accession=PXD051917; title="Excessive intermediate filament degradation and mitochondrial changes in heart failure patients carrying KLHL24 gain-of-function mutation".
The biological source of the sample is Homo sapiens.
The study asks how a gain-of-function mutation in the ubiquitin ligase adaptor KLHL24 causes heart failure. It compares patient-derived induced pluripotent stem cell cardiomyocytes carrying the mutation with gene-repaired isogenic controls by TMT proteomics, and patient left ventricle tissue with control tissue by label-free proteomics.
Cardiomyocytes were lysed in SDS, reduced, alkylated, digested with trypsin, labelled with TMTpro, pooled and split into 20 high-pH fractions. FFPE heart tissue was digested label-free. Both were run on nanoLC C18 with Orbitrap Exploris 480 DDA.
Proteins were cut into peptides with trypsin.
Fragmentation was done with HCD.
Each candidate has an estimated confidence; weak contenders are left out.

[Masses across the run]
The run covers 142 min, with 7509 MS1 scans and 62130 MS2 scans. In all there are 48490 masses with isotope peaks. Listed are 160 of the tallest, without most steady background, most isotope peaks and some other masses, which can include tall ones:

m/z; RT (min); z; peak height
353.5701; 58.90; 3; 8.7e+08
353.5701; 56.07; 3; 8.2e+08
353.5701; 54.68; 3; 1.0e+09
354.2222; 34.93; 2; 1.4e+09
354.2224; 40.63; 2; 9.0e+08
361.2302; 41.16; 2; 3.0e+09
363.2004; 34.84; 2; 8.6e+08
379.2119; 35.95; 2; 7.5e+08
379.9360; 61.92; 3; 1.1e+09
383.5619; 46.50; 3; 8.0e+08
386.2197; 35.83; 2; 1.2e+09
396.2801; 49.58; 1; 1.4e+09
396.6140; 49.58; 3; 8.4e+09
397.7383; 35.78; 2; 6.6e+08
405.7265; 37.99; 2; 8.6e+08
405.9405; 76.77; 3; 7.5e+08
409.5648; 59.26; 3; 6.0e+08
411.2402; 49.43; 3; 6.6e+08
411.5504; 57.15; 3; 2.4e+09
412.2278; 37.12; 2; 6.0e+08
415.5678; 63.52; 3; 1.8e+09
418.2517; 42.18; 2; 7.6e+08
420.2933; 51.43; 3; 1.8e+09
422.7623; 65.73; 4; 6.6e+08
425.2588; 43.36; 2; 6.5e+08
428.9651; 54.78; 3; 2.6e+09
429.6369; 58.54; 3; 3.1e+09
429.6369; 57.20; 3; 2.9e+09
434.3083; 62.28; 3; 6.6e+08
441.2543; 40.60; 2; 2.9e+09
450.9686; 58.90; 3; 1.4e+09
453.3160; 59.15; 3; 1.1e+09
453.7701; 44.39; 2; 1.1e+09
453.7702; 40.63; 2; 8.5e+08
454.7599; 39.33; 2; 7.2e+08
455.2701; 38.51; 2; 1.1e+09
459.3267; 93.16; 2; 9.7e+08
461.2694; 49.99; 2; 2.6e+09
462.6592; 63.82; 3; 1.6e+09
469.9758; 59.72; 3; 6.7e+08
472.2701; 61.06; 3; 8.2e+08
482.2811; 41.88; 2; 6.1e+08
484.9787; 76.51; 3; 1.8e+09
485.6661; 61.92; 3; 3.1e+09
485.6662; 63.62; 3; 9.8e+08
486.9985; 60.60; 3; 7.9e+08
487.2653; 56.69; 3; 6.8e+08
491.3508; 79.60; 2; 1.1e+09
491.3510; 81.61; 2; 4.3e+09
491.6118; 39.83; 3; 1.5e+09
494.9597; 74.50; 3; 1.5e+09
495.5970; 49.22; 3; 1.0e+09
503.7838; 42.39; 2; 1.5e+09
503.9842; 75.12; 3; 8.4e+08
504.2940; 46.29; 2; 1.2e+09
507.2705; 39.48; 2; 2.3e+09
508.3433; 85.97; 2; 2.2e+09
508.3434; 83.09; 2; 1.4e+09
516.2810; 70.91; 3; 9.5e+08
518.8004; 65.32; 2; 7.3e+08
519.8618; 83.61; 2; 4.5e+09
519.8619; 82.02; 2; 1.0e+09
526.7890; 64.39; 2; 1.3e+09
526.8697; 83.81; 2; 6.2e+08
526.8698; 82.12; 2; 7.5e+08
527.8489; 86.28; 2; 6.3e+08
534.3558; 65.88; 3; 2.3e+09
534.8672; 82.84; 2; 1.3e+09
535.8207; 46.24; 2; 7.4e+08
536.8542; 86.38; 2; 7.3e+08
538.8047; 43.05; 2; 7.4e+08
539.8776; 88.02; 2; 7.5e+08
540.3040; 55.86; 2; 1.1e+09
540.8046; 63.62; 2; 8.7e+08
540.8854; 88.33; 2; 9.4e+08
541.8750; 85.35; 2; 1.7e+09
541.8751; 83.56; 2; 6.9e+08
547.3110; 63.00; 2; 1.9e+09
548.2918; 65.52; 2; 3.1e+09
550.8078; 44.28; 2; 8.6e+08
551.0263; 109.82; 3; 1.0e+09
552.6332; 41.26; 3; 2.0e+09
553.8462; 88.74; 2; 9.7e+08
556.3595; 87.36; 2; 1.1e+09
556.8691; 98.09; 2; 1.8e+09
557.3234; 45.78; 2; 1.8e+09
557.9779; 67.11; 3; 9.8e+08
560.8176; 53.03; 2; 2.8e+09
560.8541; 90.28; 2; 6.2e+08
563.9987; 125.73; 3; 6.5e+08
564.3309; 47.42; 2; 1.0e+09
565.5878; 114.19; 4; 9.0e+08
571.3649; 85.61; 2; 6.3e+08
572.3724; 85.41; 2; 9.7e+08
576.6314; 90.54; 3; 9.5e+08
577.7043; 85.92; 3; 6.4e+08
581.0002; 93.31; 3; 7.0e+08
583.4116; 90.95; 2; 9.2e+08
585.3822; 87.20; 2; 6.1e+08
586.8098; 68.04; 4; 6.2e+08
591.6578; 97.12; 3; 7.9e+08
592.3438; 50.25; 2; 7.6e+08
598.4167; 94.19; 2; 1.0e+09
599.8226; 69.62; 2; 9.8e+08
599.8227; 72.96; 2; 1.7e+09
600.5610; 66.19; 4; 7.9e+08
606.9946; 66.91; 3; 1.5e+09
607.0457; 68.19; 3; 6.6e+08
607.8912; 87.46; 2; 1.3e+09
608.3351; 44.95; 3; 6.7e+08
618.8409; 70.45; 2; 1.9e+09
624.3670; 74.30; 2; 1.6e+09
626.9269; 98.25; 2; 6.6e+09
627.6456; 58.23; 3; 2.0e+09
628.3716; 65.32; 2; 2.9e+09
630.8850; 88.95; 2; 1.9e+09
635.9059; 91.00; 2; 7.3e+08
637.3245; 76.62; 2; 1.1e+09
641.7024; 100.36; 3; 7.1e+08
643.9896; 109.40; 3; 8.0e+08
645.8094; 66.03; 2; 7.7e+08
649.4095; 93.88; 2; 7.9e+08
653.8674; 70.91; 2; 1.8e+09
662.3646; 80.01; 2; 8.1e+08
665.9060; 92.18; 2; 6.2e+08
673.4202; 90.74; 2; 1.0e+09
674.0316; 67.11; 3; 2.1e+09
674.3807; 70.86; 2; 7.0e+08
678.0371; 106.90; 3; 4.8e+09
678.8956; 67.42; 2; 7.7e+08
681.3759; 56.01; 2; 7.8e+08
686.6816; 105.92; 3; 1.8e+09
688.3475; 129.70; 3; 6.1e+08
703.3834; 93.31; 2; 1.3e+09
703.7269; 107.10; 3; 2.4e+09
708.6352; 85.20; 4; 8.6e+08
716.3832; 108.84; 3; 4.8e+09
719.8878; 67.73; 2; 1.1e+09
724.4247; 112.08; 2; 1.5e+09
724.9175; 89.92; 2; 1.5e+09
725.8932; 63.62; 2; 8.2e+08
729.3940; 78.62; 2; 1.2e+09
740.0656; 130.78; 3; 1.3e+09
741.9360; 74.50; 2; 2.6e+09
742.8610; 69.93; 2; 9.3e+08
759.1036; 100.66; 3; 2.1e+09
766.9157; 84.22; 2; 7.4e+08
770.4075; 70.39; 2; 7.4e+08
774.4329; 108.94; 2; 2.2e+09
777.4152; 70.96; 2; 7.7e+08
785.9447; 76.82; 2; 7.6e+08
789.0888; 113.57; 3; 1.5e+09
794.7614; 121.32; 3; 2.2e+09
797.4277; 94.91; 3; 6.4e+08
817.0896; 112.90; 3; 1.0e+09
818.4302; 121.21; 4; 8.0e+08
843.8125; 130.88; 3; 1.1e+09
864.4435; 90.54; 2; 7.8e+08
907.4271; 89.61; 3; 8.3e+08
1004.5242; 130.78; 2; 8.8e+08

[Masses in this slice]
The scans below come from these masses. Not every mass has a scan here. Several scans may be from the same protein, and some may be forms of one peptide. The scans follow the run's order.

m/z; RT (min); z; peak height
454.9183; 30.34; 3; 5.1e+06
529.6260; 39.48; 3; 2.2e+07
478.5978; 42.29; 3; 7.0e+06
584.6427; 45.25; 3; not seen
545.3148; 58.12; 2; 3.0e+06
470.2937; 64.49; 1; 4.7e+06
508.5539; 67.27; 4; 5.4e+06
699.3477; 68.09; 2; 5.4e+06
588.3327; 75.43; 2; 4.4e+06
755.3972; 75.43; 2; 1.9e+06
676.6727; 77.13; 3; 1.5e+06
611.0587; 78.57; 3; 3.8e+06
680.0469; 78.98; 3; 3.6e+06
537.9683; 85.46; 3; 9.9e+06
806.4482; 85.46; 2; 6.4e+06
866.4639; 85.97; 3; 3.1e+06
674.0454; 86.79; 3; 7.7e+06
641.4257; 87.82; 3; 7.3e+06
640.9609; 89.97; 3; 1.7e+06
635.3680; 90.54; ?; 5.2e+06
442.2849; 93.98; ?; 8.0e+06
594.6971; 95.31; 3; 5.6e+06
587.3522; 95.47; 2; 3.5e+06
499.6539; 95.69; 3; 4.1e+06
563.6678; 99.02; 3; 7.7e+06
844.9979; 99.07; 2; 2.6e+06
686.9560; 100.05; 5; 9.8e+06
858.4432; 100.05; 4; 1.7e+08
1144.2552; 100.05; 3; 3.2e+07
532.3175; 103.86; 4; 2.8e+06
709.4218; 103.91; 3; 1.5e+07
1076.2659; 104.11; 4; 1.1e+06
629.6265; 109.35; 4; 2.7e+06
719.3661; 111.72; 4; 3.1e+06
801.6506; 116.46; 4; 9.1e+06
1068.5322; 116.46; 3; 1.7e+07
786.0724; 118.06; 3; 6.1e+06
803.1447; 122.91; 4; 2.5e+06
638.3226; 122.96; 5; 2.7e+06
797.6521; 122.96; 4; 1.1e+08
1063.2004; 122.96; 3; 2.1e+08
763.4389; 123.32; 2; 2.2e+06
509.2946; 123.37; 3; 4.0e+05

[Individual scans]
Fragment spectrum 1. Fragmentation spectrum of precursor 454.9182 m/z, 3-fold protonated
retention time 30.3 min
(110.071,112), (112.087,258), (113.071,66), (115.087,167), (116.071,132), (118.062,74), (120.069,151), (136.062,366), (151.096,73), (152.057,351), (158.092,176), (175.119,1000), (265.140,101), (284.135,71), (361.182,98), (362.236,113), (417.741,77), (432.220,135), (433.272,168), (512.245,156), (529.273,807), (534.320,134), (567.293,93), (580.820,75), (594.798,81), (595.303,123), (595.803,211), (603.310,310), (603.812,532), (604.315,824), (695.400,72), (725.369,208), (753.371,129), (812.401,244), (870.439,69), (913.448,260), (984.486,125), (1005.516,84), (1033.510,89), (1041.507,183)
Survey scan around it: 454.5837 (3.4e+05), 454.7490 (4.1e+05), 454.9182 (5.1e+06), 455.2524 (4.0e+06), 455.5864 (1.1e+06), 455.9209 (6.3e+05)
Rank 1: (+304.21)-GATSGRPAGER
Certainty: near certain
From: Ubiquitin carboxyl-terminal hydrolase MINDY-1 (MINDY1, Q8N5J2)
Matched peaks:
112.09,imm. R-NH3
158.09,y1-NH3
175.12,y1
265.14,y5^2
361.18,y3
362.24,b1
417.74,b6^2
432.22,y4
433.27,b2
512.25,y5-NH3
529.27,y5
534.32,b3
725.37,y7-NH3
812.40,y8-NH3
913.45,y9-NH3
984.49,y10-NH3

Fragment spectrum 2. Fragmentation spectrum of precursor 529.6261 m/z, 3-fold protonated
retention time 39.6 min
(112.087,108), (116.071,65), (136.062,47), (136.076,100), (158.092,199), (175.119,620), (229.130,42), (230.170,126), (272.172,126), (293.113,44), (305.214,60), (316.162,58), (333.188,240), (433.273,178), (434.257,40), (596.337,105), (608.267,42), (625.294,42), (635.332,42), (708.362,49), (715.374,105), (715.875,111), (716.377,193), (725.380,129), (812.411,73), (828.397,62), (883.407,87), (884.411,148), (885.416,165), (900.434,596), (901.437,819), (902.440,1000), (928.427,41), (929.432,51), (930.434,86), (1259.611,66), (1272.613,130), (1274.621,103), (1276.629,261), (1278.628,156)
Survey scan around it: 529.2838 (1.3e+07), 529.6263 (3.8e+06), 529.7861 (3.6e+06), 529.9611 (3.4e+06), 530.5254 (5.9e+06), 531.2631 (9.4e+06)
Rank 1: (+304.21)-ENSESEK(+304.21)R
Certainty: very likely
From: Peptidyl-prolyl cis-trans isomerase G (PPIG, Q13427)
Matched peaks:
112.09,imm. R-NH3
158.09,y1-NH3
175.12,y1
305.21,whole tag
434.26,b1
635.33,b3

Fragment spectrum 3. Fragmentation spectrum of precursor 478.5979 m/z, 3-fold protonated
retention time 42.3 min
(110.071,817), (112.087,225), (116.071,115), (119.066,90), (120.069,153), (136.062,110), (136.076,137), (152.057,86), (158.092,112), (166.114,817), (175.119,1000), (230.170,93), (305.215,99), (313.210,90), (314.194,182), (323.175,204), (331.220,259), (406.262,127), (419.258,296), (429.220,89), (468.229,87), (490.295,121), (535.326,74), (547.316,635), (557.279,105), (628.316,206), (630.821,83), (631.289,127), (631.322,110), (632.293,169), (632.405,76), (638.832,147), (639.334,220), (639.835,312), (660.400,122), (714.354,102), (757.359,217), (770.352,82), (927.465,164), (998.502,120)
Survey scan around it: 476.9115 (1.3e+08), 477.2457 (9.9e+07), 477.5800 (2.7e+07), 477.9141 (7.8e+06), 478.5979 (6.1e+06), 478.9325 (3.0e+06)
Rank 1: (+304.21)-NAGIEAQDRR
Certainty: near certain
From: Isoform 2 of Synaptopodin (SYNPO, Q8N3V7-2)
Matched peaks:
112.09,imm. R-NH3
158.09,y1-NH3
166.11,y2^2
175.12,y1
305.22,whole tag
313.21,y2-H2O
314.19,y2-NH3
323.18,y5^2
331.22,y2
419.26,b1
429.22,y3-NH3
490.30,b2
547.32,b3
557.28,y4-NH3
628.32,y5-NH3
632.41,a4
660.40,b4
757.36,y6-NH3
927.47,y8-NH3
998.50,y9-NH3

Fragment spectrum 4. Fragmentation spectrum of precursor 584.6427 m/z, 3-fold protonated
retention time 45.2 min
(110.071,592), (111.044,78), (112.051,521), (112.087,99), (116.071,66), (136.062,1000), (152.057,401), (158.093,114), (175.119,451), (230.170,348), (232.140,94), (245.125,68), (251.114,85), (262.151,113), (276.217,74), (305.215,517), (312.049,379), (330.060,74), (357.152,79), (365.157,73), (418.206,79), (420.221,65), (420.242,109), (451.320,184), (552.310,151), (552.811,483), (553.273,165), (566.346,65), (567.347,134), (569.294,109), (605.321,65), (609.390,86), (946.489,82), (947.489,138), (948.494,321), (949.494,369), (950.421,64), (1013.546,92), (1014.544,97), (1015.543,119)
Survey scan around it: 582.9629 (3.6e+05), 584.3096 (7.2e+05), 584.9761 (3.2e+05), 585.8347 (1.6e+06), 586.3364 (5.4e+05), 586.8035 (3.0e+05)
Rank 1: (+42.01)-AHNAGAAAAAGTHSAK(+304.21)
Certainty: very likely
From: AT-rich interactive domain-containing protein 1B (ARID1B, Q8NFD5)
Matched peaks:
110.07,imm. H
251.11,b2
305.22,whole tag
365.16,b3
451.32,y1
609.39,y3

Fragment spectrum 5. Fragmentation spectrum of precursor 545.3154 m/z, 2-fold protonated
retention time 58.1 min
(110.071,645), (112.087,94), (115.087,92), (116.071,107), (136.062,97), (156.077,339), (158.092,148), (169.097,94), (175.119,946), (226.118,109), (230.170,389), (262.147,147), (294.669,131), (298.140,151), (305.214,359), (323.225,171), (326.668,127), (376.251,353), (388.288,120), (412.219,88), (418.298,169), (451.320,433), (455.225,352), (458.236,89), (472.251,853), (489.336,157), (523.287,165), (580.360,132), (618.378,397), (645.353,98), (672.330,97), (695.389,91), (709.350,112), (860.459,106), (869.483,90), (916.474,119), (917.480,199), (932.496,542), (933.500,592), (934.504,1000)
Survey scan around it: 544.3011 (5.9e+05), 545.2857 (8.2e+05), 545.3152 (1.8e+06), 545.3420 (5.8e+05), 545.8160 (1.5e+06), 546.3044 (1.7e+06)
Rank 1: (+304.21)-LAEPAER
Certainty: very likely
From: La-related protein 4B (LARP4B, Q92615) (or a close relative)
Matched peaks:
112.09,imm. R-NH3
158.09,y1-NH3
175.12,y1
298.14,internal AEP
305.21,whole tag
418.30,b1
455.23,y4-NH3
472.25,y4
489.34,b2
618.38,b3
672.33,y6

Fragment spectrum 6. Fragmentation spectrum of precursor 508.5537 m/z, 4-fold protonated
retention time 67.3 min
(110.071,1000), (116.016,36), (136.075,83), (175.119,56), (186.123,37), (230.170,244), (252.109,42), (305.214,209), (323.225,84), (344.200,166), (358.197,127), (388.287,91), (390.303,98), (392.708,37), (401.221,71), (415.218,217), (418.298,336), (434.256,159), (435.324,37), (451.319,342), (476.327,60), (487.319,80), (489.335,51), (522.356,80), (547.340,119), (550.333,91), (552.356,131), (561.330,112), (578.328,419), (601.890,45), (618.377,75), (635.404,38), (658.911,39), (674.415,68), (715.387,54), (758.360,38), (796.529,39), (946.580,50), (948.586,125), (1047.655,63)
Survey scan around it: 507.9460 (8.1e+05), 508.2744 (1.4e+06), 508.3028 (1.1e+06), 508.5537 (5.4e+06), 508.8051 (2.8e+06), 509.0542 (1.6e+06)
Rank 1: (+304.21)-LC(+57.02)HNVGYK(+304.21)K(+304.21)
Certainty: near certain
From: Secreted frizzled-related protein 1 (SFRP1, Q8N474)
Matched peaks:
110.07,imm. H
136.08,imm. Y
252.11,internal HN
305.21,whole tag
358.20,b3^2
390.30,a1
415.22,b4^2
418.30,b1
451.32,y1
550.33,a2
552.36,y4^2
578.33,b2
601.89,y5^2
658.91,y6^2
715.39,b3

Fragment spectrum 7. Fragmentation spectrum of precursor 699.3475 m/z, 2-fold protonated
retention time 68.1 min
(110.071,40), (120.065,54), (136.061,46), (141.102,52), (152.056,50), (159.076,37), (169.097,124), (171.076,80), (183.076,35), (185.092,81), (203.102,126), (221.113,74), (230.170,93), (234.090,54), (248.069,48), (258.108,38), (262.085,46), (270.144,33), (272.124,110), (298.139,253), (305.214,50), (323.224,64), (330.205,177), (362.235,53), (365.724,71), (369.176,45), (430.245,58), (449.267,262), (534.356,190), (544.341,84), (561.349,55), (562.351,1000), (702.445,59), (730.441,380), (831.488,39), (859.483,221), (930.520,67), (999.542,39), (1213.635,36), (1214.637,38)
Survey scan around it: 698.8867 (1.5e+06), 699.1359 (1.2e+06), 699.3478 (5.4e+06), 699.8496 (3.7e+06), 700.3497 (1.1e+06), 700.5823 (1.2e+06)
Rank 1: (+304.21)-GSLPAEASC(+57.02)TT
Certainty: near certain
From: Isoform 2 of Synaptopodin (SYNPO, Q8N3V7-2)
Matched peaks:
120.07,y1
141.10,internal PA-CO
159.08,internal AS
169.10,internal PA
203.10,y2-H2O
221.11,y2
234.09,internal C(+57.02)T-CO
248.07,internal SC(+57.02)
262.09,internal C(+57.02)T
272.12,internal AEA
298.14,internal PAE
305.21,whole tag
362.24,b1
369.18,internal PAEA
449.27,b2
534.36,a3
544.34,b3-H2O
562.35,b3
702.45,a5
730.44,b5
831.49,a6
859.48,b6
930.52,b7
999.54,b8-H2O

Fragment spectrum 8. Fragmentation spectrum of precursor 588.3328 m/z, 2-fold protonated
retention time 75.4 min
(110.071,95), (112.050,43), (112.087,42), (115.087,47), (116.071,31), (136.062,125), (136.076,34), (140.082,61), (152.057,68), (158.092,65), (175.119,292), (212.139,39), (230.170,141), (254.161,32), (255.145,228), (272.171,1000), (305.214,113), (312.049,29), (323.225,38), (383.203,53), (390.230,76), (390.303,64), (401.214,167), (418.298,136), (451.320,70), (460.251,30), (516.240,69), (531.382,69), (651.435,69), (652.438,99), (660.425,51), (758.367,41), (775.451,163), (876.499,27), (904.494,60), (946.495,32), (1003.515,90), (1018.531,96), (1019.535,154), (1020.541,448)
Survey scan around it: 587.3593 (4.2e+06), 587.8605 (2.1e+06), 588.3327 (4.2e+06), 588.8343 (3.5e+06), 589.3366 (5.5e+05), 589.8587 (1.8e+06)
Rank 1: (+304.21)-LLEDEPR
Certainty: near certain
From: AT-rich interactive domain-containing protein 1B (ARID1B, Q8NFD5) (or a close relative)
Matched peaks:
112.09,imm. R-NH3
158.09,y1-NH3
175.12,y1
254.16,y2-H2O
255.15,y2-NH3
272.17,y2
305.21,whole tag
383.20,y3-H2O
390.30,a1
401.21,y3
418.30,b1
516.24,y4
531.38,b2
660.43,b3
758.37,y6
775.45,b4
876.50,a5
904.49,b5

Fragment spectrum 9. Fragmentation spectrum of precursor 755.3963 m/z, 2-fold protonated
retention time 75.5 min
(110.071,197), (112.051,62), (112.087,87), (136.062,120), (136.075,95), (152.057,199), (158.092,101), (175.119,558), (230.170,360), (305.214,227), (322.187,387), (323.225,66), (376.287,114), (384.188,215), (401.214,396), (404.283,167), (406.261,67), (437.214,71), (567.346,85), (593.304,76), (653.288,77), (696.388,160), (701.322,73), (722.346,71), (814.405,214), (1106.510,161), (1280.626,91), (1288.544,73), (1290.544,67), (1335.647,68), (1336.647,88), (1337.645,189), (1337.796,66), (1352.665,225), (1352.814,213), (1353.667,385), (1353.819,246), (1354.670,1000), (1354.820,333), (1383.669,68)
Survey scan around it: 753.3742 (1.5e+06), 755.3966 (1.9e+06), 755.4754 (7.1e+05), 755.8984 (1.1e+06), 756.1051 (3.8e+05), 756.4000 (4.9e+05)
Rank 1: (+304.21)-VYELGNEPER
Certainty: near certain
From: AT-rich interactive domain-containing protein 1B (ARID1B, Q8NFD5)
Matched peaks:
112.09,imm. R-NH3
136.08,imm. Y
158.09,y1-NH3
175.12,y1
305.21,whole tag
376.29,a1
384.19,y3-NH3
401.21,y3
404.28,b1
567.35,b2
696.39,b3
701.32,y6
814.41,y7
1106.51,y9

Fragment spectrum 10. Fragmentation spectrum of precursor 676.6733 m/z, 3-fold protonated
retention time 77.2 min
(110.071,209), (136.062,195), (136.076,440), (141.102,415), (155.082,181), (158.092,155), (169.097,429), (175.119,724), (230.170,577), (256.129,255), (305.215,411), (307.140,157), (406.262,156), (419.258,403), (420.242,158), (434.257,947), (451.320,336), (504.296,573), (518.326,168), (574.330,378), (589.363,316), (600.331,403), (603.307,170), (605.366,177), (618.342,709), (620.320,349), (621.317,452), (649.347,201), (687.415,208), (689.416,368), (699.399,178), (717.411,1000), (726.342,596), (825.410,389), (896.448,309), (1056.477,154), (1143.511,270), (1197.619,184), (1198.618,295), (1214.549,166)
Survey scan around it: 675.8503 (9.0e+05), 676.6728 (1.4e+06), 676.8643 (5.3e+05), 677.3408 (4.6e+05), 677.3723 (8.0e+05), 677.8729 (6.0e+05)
Rank 1: (+304.21)-EPSVPASC(+57.02)AVSATYER
Certainty: near certain
From: La-related protein 4B (LARP4B, Q92615)
Matched peaks:
136.08,imm. Y
141.10,internal PA-CO
158.09,y1-NH3
169.10,internal PA
175.12,y1
256.13,internal PAS
305.22,whole tag
406.26,a1
434.26,b1
600.33,b3-H2O
618.34,b3
689.42,a4
699.40,b4-H2O
717.41,b4
726.34,y6
825.41,y7
896.45,y8
1056.48,y9
1143.51,y10
1214.55,y11

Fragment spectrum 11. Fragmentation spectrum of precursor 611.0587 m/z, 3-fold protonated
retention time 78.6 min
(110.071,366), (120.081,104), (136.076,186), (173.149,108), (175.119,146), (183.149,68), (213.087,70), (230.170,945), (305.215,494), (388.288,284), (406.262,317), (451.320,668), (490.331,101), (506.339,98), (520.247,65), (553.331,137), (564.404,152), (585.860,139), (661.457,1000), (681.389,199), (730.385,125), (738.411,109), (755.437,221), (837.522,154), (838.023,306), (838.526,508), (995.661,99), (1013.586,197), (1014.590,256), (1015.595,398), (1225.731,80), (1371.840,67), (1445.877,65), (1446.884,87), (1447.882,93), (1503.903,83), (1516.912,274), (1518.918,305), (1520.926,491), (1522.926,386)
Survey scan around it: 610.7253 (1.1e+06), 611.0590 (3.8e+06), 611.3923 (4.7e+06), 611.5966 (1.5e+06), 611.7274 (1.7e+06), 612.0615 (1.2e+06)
Rank 1: (+304.21)-TFQGK(+304.21)PIK(+304.21)
Certainty: near certain
From: La-related protein 4B (LARP4B, Q92615)
Matched peaks:
120.08,imm. F
305.22,whole tag
406.26,b1
451.32,y1
553.33,b2
564.40,y2
585.86,b5^2
661.46,y3
681.39,b3
738.41,b4

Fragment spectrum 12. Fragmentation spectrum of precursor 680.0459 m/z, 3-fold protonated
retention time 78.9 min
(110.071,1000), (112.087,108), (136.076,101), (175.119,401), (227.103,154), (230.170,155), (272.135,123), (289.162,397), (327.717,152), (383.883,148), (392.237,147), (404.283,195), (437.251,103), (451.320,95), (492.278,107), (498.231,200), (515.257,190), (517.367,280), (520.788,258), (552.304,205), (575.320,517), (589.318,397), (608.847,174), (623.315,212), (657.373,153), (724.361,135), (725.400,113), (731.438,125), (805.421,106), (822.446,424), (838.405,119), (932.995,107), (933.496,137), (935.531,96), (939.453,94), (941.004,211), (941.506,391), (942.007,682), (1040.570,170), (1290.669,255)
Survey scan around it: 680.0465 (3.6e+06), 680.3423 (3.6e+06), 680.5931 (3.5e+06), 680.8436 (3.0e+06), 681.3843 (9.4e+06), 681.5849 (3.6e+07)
Rank 1: (+304.21)-STVRPEEIPPIPENR
Certainty: near certain
From: Peptidyl-prolyl cis-trans isomerase G (PPIG, Q13427)
Matched peaks:
112.09,imm. R-NH3
175.12,y1
272.14,y2-NH3
289.16,y2
498.23,y4-NH3
515.26,y4
552.30,b7^2
608.85,b8^2
657.37,b9^2
725.40,y6
731.44,b4-NH3
805.42,y7-NH3
822.45,y7
935.53,y8
1290.67,y11

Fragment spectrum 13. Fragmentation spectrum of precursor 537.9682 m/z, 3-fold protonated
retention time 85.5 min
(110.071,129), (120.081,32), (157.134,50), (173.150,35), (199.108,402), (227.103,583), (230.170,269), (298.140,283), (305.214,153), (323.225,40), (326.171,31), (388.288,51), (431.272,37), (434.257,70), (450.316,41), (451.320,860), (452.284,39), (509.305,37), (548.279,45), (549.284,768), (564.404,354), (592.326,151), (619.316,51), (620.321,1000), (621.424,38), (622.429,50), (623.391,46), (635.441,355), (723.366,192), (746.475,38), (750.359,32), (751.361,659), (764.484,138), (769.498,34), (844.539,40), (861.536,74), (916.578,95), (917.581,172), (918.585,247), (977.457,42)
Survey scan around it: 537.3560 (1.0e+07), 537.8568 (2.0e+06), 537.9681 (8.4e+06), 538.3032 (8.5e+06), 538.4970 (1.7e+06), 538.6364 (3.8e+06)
Rank 1: (+304.21)-EDAMPEALK(+304.21)
Certainty: near certain
From: FERM, ARHGEF and pleckstrin domain-containing protein 1 (FARP1, Q9Y4F1)
Matched peaks:
199.11,internal PE-CO
227.10,internal PE
298.14,internal PEA
305.21,whole tag
431.27,y5^2
434.26,b1
451.32,y1
549.28,b2
564.40,y2
592.33,a3
620.32,b3
635.44,y3
723.37,a4
746.48,y4-H2O
751.36,b4
764.48,y4
861.54,y5
977.46,b6

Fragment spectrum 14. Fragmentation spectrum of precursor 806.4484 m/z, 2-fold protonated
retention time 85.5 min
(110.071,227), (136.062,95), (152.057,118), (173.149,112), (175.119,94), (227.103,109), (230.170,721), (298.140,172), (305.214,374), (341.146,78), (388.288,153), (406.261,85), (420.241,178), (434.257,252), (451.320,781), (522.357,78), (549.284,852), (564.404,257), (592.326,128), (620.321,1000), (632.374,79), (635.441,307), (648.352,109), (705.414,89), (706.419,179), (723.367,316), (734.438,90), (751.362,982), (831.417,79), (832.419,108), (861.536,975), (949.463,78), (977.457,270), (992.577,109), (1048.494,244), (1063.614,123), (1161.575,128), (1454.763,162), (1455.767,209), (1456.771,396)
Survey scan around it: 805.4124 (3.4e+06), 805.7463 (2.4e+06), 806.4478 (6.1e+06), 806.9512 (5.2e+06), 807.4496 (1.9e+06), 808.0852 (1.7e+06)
Same neutral mass as scan 13, at another charge and at about the same time. Recurring here: that scan's b2, b3, b4, b6, y1, y2, y3 and y5.
Rank 1: (+304.21)-EDAMPEALK(+304.21)
Certainty: near certain
From: FERM, ARHGEF and pleckstrin domain-containing protein 1 (FARP1, Q9Y4F1)
Matched peaks:
227.10,internal PE
298.14,internal PEA
305.21,whole tag
406.26,a1
434.26,b1
451.32,y1
549.28,b2
564.40,y2
592.33,a3
620.32,b3
635.44,y3
723.37,a4
751.36,b4
861.54,y5
949.46,a6
977.46,b6
992.58,y6
1048.49,b7
1063.61,y7
1161.58,b8

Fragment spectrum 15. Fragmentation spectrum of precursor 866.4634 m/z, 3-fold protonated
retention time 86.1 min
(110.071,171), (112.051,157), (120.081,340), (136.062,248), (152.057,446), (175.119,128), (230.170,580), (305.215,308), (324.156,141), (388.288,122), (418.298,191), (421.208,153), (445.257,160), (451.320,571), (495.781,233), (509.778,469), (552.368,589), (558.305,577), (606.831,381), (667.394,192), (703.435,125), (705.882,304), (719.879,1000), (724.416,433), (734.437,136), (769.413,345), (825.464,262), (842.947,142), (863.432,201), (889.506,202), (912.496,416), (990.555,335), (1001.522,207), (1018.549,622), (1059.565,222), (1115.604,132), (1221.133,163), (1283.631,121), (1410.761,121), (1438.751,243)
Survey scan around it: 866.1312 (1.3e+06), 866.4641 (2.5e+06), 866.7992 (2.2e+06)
Rank 1: (+304.21)-IERGEEPPPEVFSTGDTK(+304.21) at M+1
Certainty: near certain
From: AT-rich interactive domain-containing protein 1B (ARID1B, Q8NFD5)
Matched peaks:
120.08,imm. F
305.22,whole tag
324.16,internal EPP
418.30,b1
421.21,internal EPPP
445.26,b5^2
451.32,y1
509.78,b6^2
552.37,y2
558.31,b7^2
606.83,b8^2
667.39,y3
719.88,b10^2
724.42,y4
769.41,b11^2
825.46,y5
842.95,b12^2
889.51,b5
912.50,y6
990.56,a6
1001.52,b6-NH3
1018.55,b6
1059.57,y7
1115.60,b7
1410.76,a10
1438.75,b10

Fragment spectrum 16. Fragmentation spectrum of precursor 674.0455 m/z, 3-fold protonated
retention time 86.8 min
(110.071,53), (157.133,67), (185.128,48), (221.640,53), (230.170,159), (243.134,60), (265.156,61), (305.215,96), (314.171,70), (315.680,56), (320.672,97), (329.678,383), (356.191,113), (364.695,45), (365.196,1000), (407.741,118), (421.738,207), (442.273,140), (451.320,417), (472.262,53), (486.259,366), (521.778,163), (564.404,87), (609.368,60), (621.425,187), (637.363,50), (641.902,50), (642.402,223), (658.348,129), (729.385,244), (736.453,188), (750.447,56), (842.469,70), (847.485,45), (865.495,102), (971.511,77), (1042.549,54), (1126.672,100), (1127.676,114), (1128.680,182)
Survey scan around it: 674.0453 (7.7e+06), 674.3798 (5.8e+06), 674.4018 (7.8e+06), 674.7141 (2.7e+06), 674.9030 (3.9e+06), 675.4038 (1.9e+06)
Rank 1: (+304.21)-HSEALEALEN(+0.98)GIK(+304.21)
Certainty: near certain
From: FERM, ARHGEF and pleckstrin domain-containing protein 1 (FARP1, Q9Y4F1)
Matched peaks:
110.07,imm. H
157.13,internal AL-CO
185.13,internal AL
221.64,b1^2
243.13,internal LE
265.16,b2^2
305.22,whole tag
314.17,internal EAL
320.67,b3-H2O^2
329.68,b3^2
356.19,b4-H2O^2
365.20,b4^2
421.74,b5^2
442.27,b1
451.32,y1
486.26,b6^2
521.78,b7^2
564.40,y2
621.43,y3
637.36,y9-H2O^2
658.35,b3
729.39,b4
736.45,y4
842.47,b5
847.49,y5-H2O
865.50,y5
971.51,b6
1042.55,b7

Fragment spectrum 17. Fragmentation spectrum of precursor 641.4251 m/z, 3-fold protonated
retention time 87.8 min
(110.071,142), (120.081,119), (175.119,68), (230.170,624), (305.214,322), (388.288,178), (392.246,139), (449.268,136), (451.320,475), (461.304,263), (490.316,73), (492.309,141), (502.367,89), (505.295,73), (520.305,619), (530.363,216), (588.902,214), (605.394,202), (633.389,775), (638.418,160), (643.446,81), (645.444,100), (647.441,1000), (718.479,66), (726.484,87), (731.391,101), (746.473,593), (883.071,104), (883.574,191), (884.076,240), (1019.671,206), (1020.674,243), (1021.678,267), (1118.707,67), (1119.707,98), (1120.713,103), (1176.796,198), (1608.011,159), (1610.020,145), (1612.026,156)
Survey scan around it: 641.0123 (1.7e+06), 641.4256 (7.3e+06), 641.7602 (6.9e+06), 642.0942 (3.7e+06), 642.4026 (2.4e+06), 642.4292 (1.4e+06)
Rank 1: (+304.21)-SGAILPK(+304.21)PVK(+304.21)
Certainty: near certain
From: Essential MCU regulator, mitochondrial (SMDT1, Q9H4I9)
Matched peaks:
305.21,whole tag
392.25,b1
449.27,b2
451.32,y1
492.31,a3
502.37,internal PK(+304.21)-CO
520.31,b3
530.36,internal PK(+304.21)
588.90,y5^2
605.39,a4
633.39,b4
638.42,b7^2
643.45,internal LPK(+304.21)
645.44,y6^2
647.44,y3
718.48,a5
726.48,internal PK(+304.21)PV
746.47,b5
1176.80,y5

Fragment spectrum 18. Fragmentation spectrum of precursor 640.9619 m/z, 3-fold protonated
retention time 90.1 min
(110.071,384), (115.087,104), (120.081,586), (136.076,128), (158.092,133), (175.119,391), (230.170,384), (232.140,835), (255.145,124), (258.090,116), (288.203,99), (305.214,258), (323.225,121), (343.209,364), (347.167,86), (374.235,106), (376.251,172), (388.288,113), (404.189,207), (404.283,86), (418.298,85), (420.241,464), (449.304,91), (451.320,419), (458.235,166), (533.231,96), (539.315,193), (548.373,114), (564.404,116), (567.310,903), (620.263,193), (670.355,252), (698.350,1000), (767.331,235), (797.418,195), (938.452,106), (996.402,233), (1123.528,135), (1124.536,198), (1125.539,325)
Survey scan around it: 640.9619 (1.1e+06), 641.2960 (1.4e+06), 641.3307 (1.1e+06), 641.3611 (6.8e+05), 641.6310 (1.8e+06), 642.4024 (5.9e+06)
Rank 1: (+304.21)-DFMVQGGDFSEGN(+0.98)GR
Certainty: near certain
From: Peptidyl-prolyl cis-trans isomerase G (PPIG, Q13427)
Matched peaks:
120.08,imm. F
158.09,y1-NH3
175.12,y1
232.14,y2
305.21,whole tag
347.17,y3
404.19,y4
420.24,b1
533.23,y5
539.32,a2
567.31,b2
620.26,y6
670.36,a3
698.35,b3
767.33,y7
797.42,b4
996.40,y10

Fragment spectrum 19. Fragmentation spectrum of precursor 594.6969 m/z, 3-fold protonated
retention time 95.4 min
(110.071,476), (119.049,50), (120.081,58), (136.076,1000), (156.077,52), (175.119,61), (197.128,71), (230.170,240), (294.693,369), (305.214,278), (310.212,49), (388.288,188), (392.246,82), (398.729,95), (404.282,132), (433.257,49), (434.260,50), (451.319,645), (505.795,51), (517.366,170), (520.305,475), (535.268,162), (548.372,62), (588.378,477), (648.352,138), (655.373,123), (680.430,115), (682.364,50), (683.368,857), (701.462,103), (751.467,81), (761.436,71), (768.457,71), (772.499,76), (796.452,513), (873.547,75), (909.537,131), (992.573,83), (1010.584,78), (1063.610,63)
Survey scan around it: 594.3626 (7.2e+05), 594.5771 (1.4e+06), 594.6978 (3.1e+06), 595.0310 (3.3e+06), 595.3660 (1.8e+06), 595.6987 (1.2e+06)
Rank 1: (+304.21)-SQYLLTAIHK(+304.21)
Certainty: near certain
From: Secreted frizzled-related protein 1 (SFRP1, Q8N474)
Matched peaks:
110.07,imm. H
136.08,imm. Y
294.69,y2^2
305.21,whole tag
392.25,b1
451.32,y1
520.31,b2
588.38,y2
655.37,a3
683.37,b3
701.46,y3
768.46,a4
772.50,y4
796.45,b4
873.55,y5
909.54,b5
992.57,b6-H2O
1010.58,b6
1063.61,b7-H2O

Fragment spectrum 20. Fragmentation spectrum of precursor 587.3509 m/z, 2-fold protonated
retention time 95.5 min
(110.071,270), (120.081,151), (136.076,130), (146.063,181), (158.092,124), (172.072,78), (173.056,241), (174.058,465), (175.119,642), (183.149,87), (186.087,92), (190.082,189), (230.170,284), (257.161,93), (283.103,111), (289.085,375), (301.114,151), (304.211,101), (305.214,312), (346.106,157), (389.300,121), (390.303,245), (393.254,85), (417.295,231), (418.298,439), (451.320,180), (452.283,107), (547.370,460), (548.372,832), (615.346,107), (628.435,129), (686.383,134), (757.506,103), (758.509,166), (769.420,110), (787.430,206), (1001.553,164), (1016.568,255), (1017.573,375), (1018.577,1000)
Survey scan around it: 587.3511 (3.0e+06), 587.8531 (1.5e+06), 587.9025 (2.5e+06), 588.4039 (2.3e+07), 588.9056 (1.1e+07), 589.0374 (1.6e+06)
Rank 1: (+304.21)-FYATLVR
Certainty: near certain
From: AT-rich interactive domain-containing protein 1B (ARID1B, Q8NFD5)
Matched peaks:
120.08,imm. F
136.08,imm. Y
158.09,y1-NH3
175.12,y1
257.16,y2-NH3
305.21,whole tag
452.28,b1
615.35,b2
686.38,b3
769.42,b4-H2O
787.43,b4

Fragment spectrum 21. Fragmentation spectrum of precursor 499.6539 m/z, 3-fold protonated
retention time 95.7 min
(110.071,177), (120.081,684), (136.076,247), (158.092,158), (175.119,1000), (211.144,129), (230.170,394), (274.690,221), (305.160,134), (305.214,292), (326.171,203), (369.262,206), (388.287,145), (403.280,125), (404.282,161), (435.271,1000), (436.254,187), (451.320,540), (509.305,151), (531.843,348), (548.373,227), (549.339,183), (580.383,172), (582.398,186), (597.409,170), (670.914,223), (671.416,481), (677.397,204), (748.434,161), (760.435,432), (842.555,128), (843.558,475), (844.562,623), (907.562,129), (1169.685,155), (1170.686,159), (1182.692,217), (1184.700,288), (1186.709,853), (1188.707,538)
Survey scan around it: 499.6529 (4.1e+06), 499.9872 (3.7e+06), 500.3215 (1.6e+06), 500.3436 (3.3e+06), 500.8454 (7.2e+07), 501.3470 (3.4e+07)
Rank 1: (+304.21)-K(+304.21)PLDLFR
Certainty: very likely
From: AT-rich interactive domain-containing protein 1B (ARID1B, Q8NFD5)
Matched peaks:
120.08,imm. F
158.09,y1-NH3
175.12,y1
305.16,y2-NH3
305.21,whole tag
326.17,internal PLD
369.26,b1^2
435.27,y3
531.84,b4^2
760.44,y6

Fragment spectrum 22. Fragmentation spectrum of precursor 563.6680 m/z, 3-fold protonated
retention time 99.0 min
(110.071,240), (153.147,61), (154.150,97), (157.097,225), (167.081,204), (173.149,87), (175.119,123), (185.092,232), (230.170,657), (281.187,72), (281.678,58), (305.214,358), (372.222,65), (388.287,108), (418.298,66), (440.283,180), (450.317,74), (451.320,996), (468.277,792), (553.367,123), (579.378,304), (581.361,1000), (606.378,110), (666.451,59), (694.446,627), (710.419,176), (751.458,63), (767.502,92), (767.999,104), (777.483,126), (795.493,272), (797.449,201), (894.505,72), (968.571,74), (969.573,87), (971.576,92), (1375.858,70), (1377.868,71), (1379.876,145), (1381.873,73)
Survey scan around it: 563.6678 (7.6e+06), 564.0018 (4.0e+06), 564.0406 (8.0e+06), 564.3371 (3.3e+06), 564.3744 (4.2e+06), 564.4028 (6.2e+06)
Rank 1: (+304.21)-YLLTPSMQK(+304.21)
Certainty: near certain
From: Proteasome assembly chaperone 2 (PSMG2, Q969U7)
Matched peaks:
157.10,internal PS-CO
167.08,internal PS-H2O
185.09,internal PS
281.68,y2-NH3^2
305.21,whole tag
440.28,a1
451.32,y1
468.28,b1
553.37,a2
579.38,y2
581.36,b2
666.45,a3
694.45,b3
710.42,y3
767.50,a4
777.48,b4-H2O
795.49,b4
797.45,y4
894.51,y5

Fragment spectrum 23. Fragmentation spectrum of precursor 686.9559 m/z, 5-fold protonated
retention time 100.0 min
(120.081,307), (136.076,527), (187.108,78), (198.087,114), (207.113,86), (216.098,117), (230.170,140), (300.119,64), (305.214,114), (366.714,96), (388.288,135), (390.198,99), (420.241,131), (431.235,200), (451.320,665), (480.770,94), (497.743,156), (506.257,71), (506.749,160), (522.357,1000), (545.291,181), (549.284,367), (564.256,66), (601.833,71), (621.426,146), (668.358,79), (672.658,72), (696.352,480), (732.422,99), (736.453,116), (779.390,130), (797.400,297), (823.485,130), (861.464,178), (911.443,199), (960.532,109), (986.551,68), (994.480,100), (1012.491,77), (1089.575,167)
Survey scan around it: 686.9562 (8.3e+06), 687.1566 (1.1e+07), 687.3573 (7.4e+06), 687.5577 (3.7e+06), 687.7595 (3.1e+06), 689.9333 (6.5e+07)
Rank 1: (+304.21)-DEFTNTC(+57.02)PSDK(+304.21)EVEIAYSDVAK(+304.21)
Certainty: near certain
From: Chloride intracellular channel protein 4 (CLIC4, Q9Y696)
Matched peaks:
120.08,imm. F
136.08,imm. Y
198.09,internal TN-H2O
216.10,internal TN
300.12,internal PSD
305.21,whole tag
420.24,b1
451.32,y1
522.36,y2
549.28,b2
621.43,y3
668.36,a3
696.35,b3
732.42,internal PSDK(+304.21)
736.45,y4
779.39,b4-H2O
797.40,b4
823.49,y5
861.46,internal PSDK(+304.21)E
911.44,b5
960.53,internal PSDK(+304.21)EV
986.55,y6
994.48,b6-H2O
1012.49,b6

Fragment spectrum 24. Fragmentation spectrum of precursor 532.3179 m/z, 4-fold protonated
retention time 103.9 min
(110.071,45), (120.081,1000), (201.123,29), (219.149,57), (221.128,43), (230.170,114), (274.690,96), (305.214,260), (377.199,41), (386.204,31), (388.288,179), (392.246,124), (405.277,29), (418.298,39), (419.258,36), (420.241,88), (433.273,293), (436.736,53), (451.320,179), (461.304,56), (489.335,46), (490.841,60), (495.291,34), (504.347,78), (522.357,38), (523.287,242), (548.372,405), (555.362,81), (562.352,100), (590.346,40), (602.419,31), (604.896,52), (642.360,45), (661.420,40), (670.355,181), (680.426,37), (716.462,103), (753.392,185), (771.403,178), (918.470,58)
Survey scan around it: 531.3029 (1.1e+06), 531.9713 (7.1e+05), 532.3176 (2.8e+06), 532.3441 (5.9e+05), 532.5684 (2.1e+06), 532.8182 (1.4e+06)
Rank 1: (+304.21)-SMFTFVEK(+304.21)PK(+304.21)
Certainty: near certain
From: Isoform 2 of Synaptopodin (SYNPO, Q8N3V7-2) (or a close relative)
Matched peaks:
120.08,imm. F
274.69,y2^2
305.21,whole tag
392.25,b1
451.32,y1
490.84,y3^2
495.29,a2
523.29,b2
548.37,y2
555.36,y4^2
562.35,internal EK(+304.21)
604.90,y5^2
642.36,a3
661.42,internal VEK(+304.21)
670.36,b3
753.39,b4-H2O
771.40,b4
918.47,b5

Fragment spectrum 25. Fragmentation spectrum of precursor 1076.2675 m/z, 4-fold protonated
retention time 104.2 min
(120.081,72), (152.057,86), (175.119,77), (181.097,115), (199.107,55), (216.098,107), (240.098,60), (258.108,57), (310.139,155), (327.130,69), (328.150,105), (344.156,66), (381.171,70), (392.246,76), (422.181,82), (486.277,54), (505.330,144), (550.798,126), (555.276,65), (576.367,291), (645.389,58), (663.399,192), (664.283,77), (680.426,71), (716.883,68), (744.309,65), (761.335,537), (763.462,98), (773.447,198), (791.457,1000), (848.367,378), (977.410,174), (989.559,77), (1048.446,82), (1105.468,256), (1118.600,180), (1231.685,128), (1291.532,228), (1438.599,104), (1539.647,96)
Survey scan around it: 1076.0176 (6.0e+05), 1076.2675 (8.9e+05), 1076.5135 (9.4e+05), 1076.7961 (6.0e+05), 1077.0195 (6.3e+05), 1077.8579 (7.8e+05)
Rank 1: (+304.21)-SLASQPTELNSEVLEQSQQSTSLTFGEGAESPGGQSC(+57.02)R at M+1
Certainty: near certain
From: FERM, ARHGEF and pleckstrin domain-containing protein 1 (FARP1, Q9Y4F1)
Matched peaks:
120.08,imm. F
175.12,y1
181.10,internal PT-H2O
199.11,internal PT
216.10,internal SQ
240.10,internal EQ-H2O
258.11,internal EQ
310.14,internal PTE-H2O
328.15,internal PTE
344.16,internal QSQ
381.17,y7^2
392.25,b1
422.18,y3
505.33,b2
555.28,internal PTELN
576.37,b3
645.39,b4-H2O
663.40,b4
664.28,y6
744.31,y7-NH3
761.34,y7
763.46,a5
773.45,b5-H2O
791.46,b5
848.37,y8
977.41,y9
989.56,b7
1048.45,y10
1105.47,y11
1118.60,b8
1231.69,b9
1291.53,y13
1438.60,y14
1539.65,y15

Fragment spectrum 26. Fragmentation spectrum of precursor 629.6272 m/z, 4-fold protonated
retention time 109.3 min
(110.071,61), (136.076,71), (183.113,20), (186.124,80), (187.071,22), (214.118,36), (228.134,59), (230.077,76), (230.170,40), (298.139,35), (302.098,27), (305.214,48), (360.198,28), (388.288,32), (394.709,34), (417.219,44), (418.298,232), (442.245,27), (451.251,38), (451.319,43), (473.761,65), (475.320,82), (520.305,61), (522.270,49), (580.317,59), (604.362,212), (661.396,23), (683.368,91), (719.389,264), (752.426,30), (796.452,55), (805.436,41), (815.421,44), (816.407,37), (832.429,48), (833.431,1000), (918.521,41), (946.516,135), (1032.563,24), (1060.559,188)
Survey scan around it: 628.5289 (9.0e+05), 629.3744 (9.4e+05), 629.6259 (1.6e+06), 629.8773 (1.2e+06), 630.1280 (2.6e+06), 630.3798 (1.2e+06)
Compared with scan 19, this peptide measures about 733.41 Da heavier. Recurring here: scan 19's b2, b3, b4 and y1. Moved by the same mass, divided by the ion's charge: scan 19's y2^2 to 661.40 (y5^2 here).
Rank 1: (+304.21)-SQYLLTAIHK(+304.21)WDK(+304.21)
Certainty: very likely
From: Secreted frizzled-related protein 1 (SFRP1, Q8N474)
Matched peaks:
110.07,imm. H
136.08,imm. Y
305.21,whole tag
451.32,y1
520.31,b2
661.40,y5^2
683.37,b3
752.43,y3
796.45,b4

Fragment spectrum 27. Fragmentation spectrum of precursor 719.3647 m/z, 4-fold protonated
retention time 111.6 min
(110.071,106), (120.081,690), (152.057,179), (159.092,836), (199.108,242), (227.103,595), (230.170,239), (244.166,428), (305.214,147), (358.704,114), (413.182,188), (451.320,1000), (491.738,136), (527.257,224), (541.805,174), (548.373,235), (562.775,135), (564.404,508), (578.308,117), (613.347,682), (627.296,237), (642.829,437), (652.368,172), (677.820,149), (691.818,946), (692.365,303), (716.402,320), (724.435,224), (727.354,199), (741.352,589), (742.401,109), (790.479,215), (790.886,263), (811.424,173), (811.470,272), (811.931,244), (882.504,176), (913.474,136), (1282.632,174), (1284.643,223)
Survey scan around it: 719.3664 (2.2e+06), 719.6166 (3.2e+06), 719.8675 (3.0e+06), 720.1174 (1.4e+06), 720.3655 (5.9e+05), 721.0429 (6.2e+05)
Rank 1: (+304.21)-DRAS(+79.97)PAAAEEVVPEWASC(+57.02)LK(+304.21)
Certainty: very likely
From: Isoform 2 of Synaptopodin (SYNPO, Q8N3V7-2) (or a close relative)
Matched peaks:
159.09,imm. W
199.11,internal PE-CO
227.10,internal PE
305.21,whole tag
358.70,b4-H3PO4^2
413.18,internal PEW
451.32,y1
491.74,b6^2
527.26,b7^2
562.78,b8^2
564.40,y2
578.31,b9-H3PO4^2
627.30,b9^2
642.83,b10-H3PO4^2
691.82,b10^2
692.37,b11-H3PO4^2
716.40,b4-H3PO4
724.44,y3
741.35,b11^2
790.89,b12^2
811.47,y4
882.50,y5
1284.64,b10-H3PO4

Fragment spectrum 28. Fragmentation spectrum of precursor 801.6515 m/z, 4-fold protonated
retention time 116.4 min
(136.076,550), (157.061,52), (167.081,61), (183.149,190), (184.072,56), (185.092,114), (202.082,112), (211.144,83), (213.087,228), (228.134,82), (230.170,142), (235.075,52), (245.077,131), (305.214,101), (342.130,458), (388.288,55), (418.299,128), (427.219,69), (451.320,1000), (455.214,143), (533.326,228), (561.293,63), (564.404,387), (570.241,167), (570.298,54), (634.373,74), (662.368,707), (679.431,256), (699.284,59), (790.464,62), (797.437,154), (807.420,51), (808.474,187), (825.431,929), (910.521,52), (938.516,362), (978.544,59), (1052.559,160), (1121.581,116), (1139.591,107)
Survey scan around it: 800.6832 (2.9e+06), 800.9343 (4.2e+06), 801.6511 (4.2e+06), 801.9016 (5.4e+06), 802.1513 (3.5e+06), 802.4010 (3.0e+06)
Rank 1: (+304.21)-LDEYLNSPLPDEIDENSM(+15.99)EDIK(+304.21)
Certainty: near certain
From: Chloride intracellular channel protein 4 (CLIC4, Q9Y696)
Matched peaks:
136.08,imm. Y
167.08,internal SP-H2O
183.15,internal PL-CO
184.07,internal NS-H2O
185.09,internal SP
202.08,internal NS
211.14,internal PL
213.09,internal PD
228.13,internal LN
235.08,internal SM(+15.99)
245.08,internal DE
305.21,whole tag
342.13,internal PDE
418.30,b1
451.32,y1
455.21,internal LPDE
533.33,b2
564.40,y2
570.24,internal PDEID
634.37,a3
662.37,b3
679.43,y3
699.28,internal PDEIDE
790.46,y4-H2O
797.44,a4
807.42,b4-H2O
808.47,y4
825.43,b4
910.52,a5
938.52,b5
978.54,y6-CH4SO
1052.56,b6
1121.58,b7-H2O
1139.59,b7

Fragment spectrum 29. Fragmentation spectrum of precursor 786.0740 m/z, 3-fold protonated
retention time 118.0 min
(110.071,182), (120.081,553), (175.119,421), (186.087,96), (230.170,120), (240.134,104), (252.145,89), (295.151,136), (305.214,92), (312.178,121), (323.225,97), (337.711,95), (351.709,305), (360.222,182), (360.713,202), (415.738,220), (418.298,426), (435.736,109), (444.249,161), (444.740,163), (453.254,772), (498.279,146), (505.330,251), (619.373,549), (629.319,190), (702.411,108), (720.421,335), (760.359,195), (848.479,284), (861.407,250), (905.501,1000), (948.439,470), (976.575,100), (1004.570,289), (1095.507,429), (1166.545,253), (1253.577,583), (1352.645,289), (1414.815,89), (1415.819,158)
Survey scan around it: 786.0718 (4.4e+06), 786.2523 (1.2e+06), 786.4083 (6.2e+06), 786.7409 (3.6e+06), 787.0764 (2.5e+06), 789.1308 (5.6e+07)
Rank 1: (+304.21)-LSNTQGVVSAFSTMMSVHR
Certainty: near certain
From: ATP synthase peripheral stalk subunit OSCP, mitochondrial (ATP5PO, P48047)
Matched peaks:
110.07,imm. H
120.08,imm. F
175.12,y1
186.09,internal QG
295.15,y2-NH3
305.21,whole tag
312.18,y2
418.30,b1
498.28,y4
505.33,b2
619.37,b3
629.32,y5
702.41,b4-H2O
720.42,b4
760.36,y6
848.48,b5
861.41,y7
905.50,b6
948.44,y8
976.58,a7
1004.57,b7
1095.51,y9
1166.55,y10
1253.58,y11
1352.65,y12

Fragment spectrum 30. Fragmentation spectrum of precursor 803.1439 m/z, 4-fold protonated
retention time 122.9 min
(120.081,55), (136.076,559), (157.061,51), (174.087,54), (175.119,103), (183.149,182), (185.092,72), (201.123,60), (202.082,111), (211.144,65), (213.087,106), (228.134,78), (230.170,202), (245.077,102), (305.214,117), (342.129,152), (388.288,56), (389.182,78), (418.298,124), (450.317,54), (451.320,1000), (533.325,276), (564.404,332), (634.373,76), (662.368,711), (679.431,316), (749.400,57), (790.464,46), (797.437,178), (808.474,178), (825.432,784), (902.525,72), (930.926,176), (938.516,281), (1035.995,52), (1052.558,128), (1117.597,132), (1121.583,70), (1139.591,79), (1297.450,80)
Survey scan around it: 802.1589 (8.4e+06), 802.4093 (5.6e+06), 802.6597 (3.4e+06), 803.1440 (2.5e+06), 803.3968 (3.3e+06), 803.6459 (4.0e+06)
Against scan 28, this peptide measures about 5.97 Da heavier. The peaks in common include that scan's b4, b5, b6, b7, y1, y2, y3 and y4.
Rank 1: (+304.21)-LDEYLNSPLPDEIDENSMEDIK(+304.21), carrying a sodium ion in place of a proton (+21.982 Da) at an undetermined site
Certainty: very likely
From: Chloride intracellular channel protein 4 (CLIC4, Q9Y696)
Matched peaks:
136.08,imm. Y
174.09,internal NS-CO
183.15,internal PL-CO
185.09,internal SP
202.08,internal NS
211.14,internal PL
228.13,internal LN
245.08,internal DE
305.21,whole tag
418.30,b1
451.32,y1
533.33,b2
564.40,y2
634.37,a3
662.37,b3
679.43,y3
790.46,y4-H2O
797.44,a4
808.47,y4
825.43,b4
930.93,y13^2
938.52,b5
1036.00,y15^2
1052.56,b6
1121.58,b7-H2O
1139.59,b7

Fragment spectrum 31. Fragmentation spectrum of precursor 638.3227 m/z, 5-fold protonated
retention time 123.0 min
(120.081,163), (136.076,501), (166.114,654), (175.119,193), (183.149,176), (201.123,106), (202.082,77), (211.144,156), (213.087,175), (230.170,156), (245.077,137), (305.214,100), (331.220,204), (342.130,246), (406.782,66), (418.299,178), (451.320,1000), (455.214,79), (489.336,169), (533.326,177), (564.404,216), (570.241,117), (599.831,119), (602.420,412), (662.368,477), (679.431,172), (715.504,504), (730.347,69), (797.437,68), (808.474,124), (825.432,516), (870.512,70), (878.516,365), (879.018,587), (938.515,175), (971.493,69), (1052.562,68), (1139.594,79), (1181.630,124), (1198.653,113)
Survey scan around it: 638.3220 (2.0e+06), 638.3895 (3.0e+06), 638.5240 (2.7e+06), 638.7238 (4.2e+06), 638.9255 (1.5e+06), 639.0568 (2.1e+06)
Against scan 28, this peptide measures about 16.00 Da lighter. Recurring here: scan 28's b4, b5, b6, b7, y1, y2, y3 and y4.
Rank 1: (+304.21)-LDEYLNSPLPDEIDENSMEDIK(+304.21)
Certainty: near certain
From: Chloride intracellular channel protein 4 (CLIC4, Q9Y696)
Matched peaks:
136.08,imm. Y
183.15,internal PL-CO
202.08,internal NS
211.14,internal PL
213.09,internal PD
245.08,internal DE
305.21,whole tag
342.13,internal PDE
418.30,b1
451.32,y1
455.21,internal LPDE
533.33,b2
564.40,y2
570.24,internal PDEID
662.37,b3
679.43,y3
797.44,a4
808.47,y4
825.43,b4
938.52,b5
1052.56,b6
1139.59,b7

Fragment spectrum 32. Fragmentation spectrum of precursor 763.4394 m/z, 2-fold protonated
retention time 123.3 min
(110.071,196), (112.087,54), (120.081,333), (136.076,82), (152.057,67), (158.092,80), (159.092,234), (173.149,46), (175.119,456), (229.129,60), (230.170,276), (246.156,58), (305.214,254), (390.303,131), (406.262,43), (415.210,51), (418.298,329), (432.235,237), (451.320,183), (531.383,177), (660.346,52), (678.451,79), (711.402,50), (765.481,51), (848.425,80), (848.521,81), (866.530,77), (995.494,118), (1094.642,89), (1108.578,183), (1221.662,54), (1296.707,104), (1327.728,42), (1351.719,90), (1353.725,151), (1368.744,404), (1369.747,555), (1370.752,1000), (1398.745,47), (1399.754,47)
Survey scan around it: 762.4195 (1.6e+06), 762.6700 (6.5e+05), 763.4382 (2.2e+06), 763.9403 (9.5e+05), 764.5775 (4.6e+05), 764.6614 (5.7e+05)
Rank 1: (+304.21)-LLFSTVEWAR
Certainty: near certain
From: Nuclear receptor subfamily 2 group F member 6 (NR2F6, P10588)
Matched peaks:
112.09,imm. R-NH3
120.08,imm. F
158.09,y1-NH3
159.09,imm. W
175.12,y1
229.13,y2-NH3
246.16,y2
305.21,whole tag
390.30,a1
415.21,y3-NH3
418.30,b1
432.24,y3
531.38,b2
660.35,y5
678.45,b3
765.48,b4
848.43,y7
848.52,b5-H2O
866.53,b5
995.49,y8
1094.64,b7
1108.58,y9

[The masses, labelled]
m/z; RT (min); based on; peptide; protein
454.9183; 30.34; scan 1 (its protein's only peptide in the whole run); (+304.21)-GATSGRPAGER; MINDY1 (rests on one peptide)
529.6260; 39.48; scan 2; (+304.21)-ENSESEK(+304.21)R; PPIG
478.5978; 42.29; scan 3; (+304.21)-NAGIEAQDRR; SYNPO
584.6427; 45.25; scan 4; (+42.01)-AHNAGAAAAAGTHSAK(+304.21); ARID1B
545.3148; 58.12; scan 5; (+304.21)-LAEPAER; LARP4B (or a close relative)
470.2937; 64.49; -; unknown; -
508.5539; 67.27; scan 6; (+304.21)-LC(+57.02)HNVGYK(+304.21)K(+304.21); SFRP1
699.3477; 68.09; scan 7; (+304.21)-GSLPAEASC(+57.02)TT; SYNPO
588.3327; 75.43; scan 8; (+304.21)-LLEDEPR; ARID1B (or a close relative)
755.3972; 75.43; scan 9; (+304.21)-VYELGNEPER; ARID1B
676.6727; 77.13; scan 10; (+304.21)-EPSVPASC(+57.02)AVSATYER; LARP4B
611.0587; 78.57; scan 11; (+304.21)-TFQGK(+304.21)PIK(+304.21); LARP4B
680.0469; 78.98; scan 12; (+304.21)-STVRPEEIPPIPENR; PPIG
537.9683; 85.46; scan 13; (+304.21)-EDAMPEALK(+304.21); FARP1
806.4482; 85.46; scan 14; (+304.21)-EDAMPEALK(+304.21); FARP1
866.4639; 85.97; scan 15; (+304.21)-IERGEEPPPEVFSTGDTK(+304.21) at M+1; ARID1B
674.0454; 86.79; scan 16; (+304.21)-HSEALEALEN(+0.98)GIK(+304.21); FARP1
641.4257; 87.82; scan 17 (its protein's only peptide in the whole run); (+304.21)-SGAILPK(+304.21)PVK(+304.21); SMDT1 (rests on one peptide)
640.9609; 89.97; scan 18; (+304.21)-DFMVQGGDFSEGN(+0.98)GR; PPIG
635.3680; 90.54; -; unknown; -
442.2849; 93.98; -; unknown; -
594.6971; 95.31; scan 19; (+304.21)-SQYLLTAIHK(+304.21); SFRP1
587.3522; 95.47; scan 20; (+304.21)-FYATLVR; ARID1B
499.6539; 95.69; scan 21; (+304.21)-K(+304.21)PLDLFR; ARID1B
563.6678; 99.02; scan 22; (+304.21)-YLLTPSMQK(+304.21); PSMG2
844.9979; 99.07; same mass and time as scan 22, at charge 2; (+304.21)-YLLTPSMQK(+304.21); PSMG2
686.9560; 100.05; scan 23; (+304.21)-DEFTNTC(+57.02)PSDK(+304.21)EVEIAYSDVAK(+304.21); CLIC4
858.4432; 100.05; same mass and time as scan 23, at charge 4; (+304.21)-DEFTNTC(+57.02)PSDK(+304.21)EVEIAYSDVAK(+304.21); CLIC4
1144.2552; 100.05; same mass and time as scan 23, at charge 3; (+304.21)-DEFTNTC(+57.02)PSDK(+304.21)EVEIAYSDVAK(+304.21); CLIC4
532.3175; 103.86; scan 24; (+304.21)-SMFTFVEK(+304.21)PK(+304.21); SYNPO (or a close relative)
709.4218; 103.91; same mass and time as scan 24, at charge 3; (+304.21)-SMFTFVEK(+304.21)PK(+304.21); SYNPO (or a close relative)
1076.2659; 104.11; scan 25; (+304.21)-SLASQPTELNSEVLEQSQQSTSLTFGEGAESPGGQSC(+57.02)R at M+1; FARP1
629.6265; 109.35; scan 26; (+304.21)-SQYLLTAIHK(+304.21)WDK(+304.21); SFRP1
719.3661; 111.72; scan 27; (+304.21)-DRAS(+79.97)PAAAEEVVPEWASC(+57.02)LK(+304.21); SYNPO (or a close relative)
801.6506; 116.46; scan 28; (+304.21)-LDEYLNSPLPDEIDENSM(+15.99)EDIK(+304.21); CLIC4
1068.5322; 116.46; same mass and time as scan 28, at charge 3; (+304.21)-LDEYLNSPLPDEIDENSM(+15.99)EDIK(+304.21); CLIC4
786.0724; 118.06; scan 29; (+304.21)-LSNTQGVVSAFSTMMSVHR; ATP5PO
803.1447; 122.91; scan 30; (+304.21)-LDEYLNSPLPDEIDENSMEDIK(+304.21) + a sodium ion in place of a proton (+21.982 Da) (site open); CLIC4
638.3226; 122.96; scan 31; (+304.21)-LDEYLNSPLPDEIDENSMEDIK(+304.21); CLIC4
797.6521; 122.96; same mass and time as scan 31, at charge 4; (+304.21)-LDEYLNSPLPDEIDENSMEDIK(+304.21); CLIC4
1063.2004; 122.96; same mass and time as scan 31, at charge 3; (+304.21)-LDEYLNSPLPDEIDENSMEDIK(+304.21); CLIC4
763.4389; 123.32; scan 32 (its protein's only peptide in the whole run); (+304.21)-LLFSTVEWAR; NR2F6 (rests on one peptide)
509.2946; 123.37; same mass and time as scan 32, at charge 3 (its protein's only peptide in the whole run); (+304.21)-LLFSTVEWAR; NR2F6 (rests on one peptide)

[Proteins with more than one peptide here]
- Scans 2, 12 and 18: 3 peptides of Peptidyl-prolyl cis-trans isomerase G (PPIG, Q13427). These scans cover residues 71-85, 270-284 and 656-663 of its 754 residues.
- Scans 3, 7, 24 and 27: 4 peptides of Isoform 2 of Synaptopodin (SYNPO, Q8N3V7-2). These scans cover residues 379-388, 438-457, 670-679 and 893-903 of its 903 residues. 2 of the peptides could also come from a close relative.
- Scans 4, 8, 9, 15, 20 and 21: 6 peptides of AT-rich interactive domain-containing protein 1B (ARID1B, Q8NFD5). These scans cover residues 85-100, 1130-1139, 1166-1172, 1226-1243, 1988-1994 and 2181-2187 of its 2319 residues. 1 of the peptides could also come from a close relative.
- Scans 5, 10 and 11: 3 peptides of La-related protein 4B (LARP4B, Q92615). These scans cover residues 298-305, 583-598 and 686-692 of its 738 residues. 1 of the peptides could also come from a close relative.
- Scans 6, 19 and 26: 3 peptides of Secreted frizzled-related protein 1 (SFRP1, Q8N474). These scans cover residues 67-75 and 277-289 of its 314 residues.
- Scans 13, 14, 16 and 25: 3 peptides of FERM, ARHGEF and pleckstrin domain-containing protein 1 (FARP1, Q9Y4F1). These scans cover residues 373-410, 573-581 and 644-656 of its 1045 residues.
- Scans 23, 28, 30 and 31: 2 peptides of Chloride intracellular channel protein 4 (CLIC4, Q9Y696). These scans cover residues 151-172 and 228-249 of its 253 residues.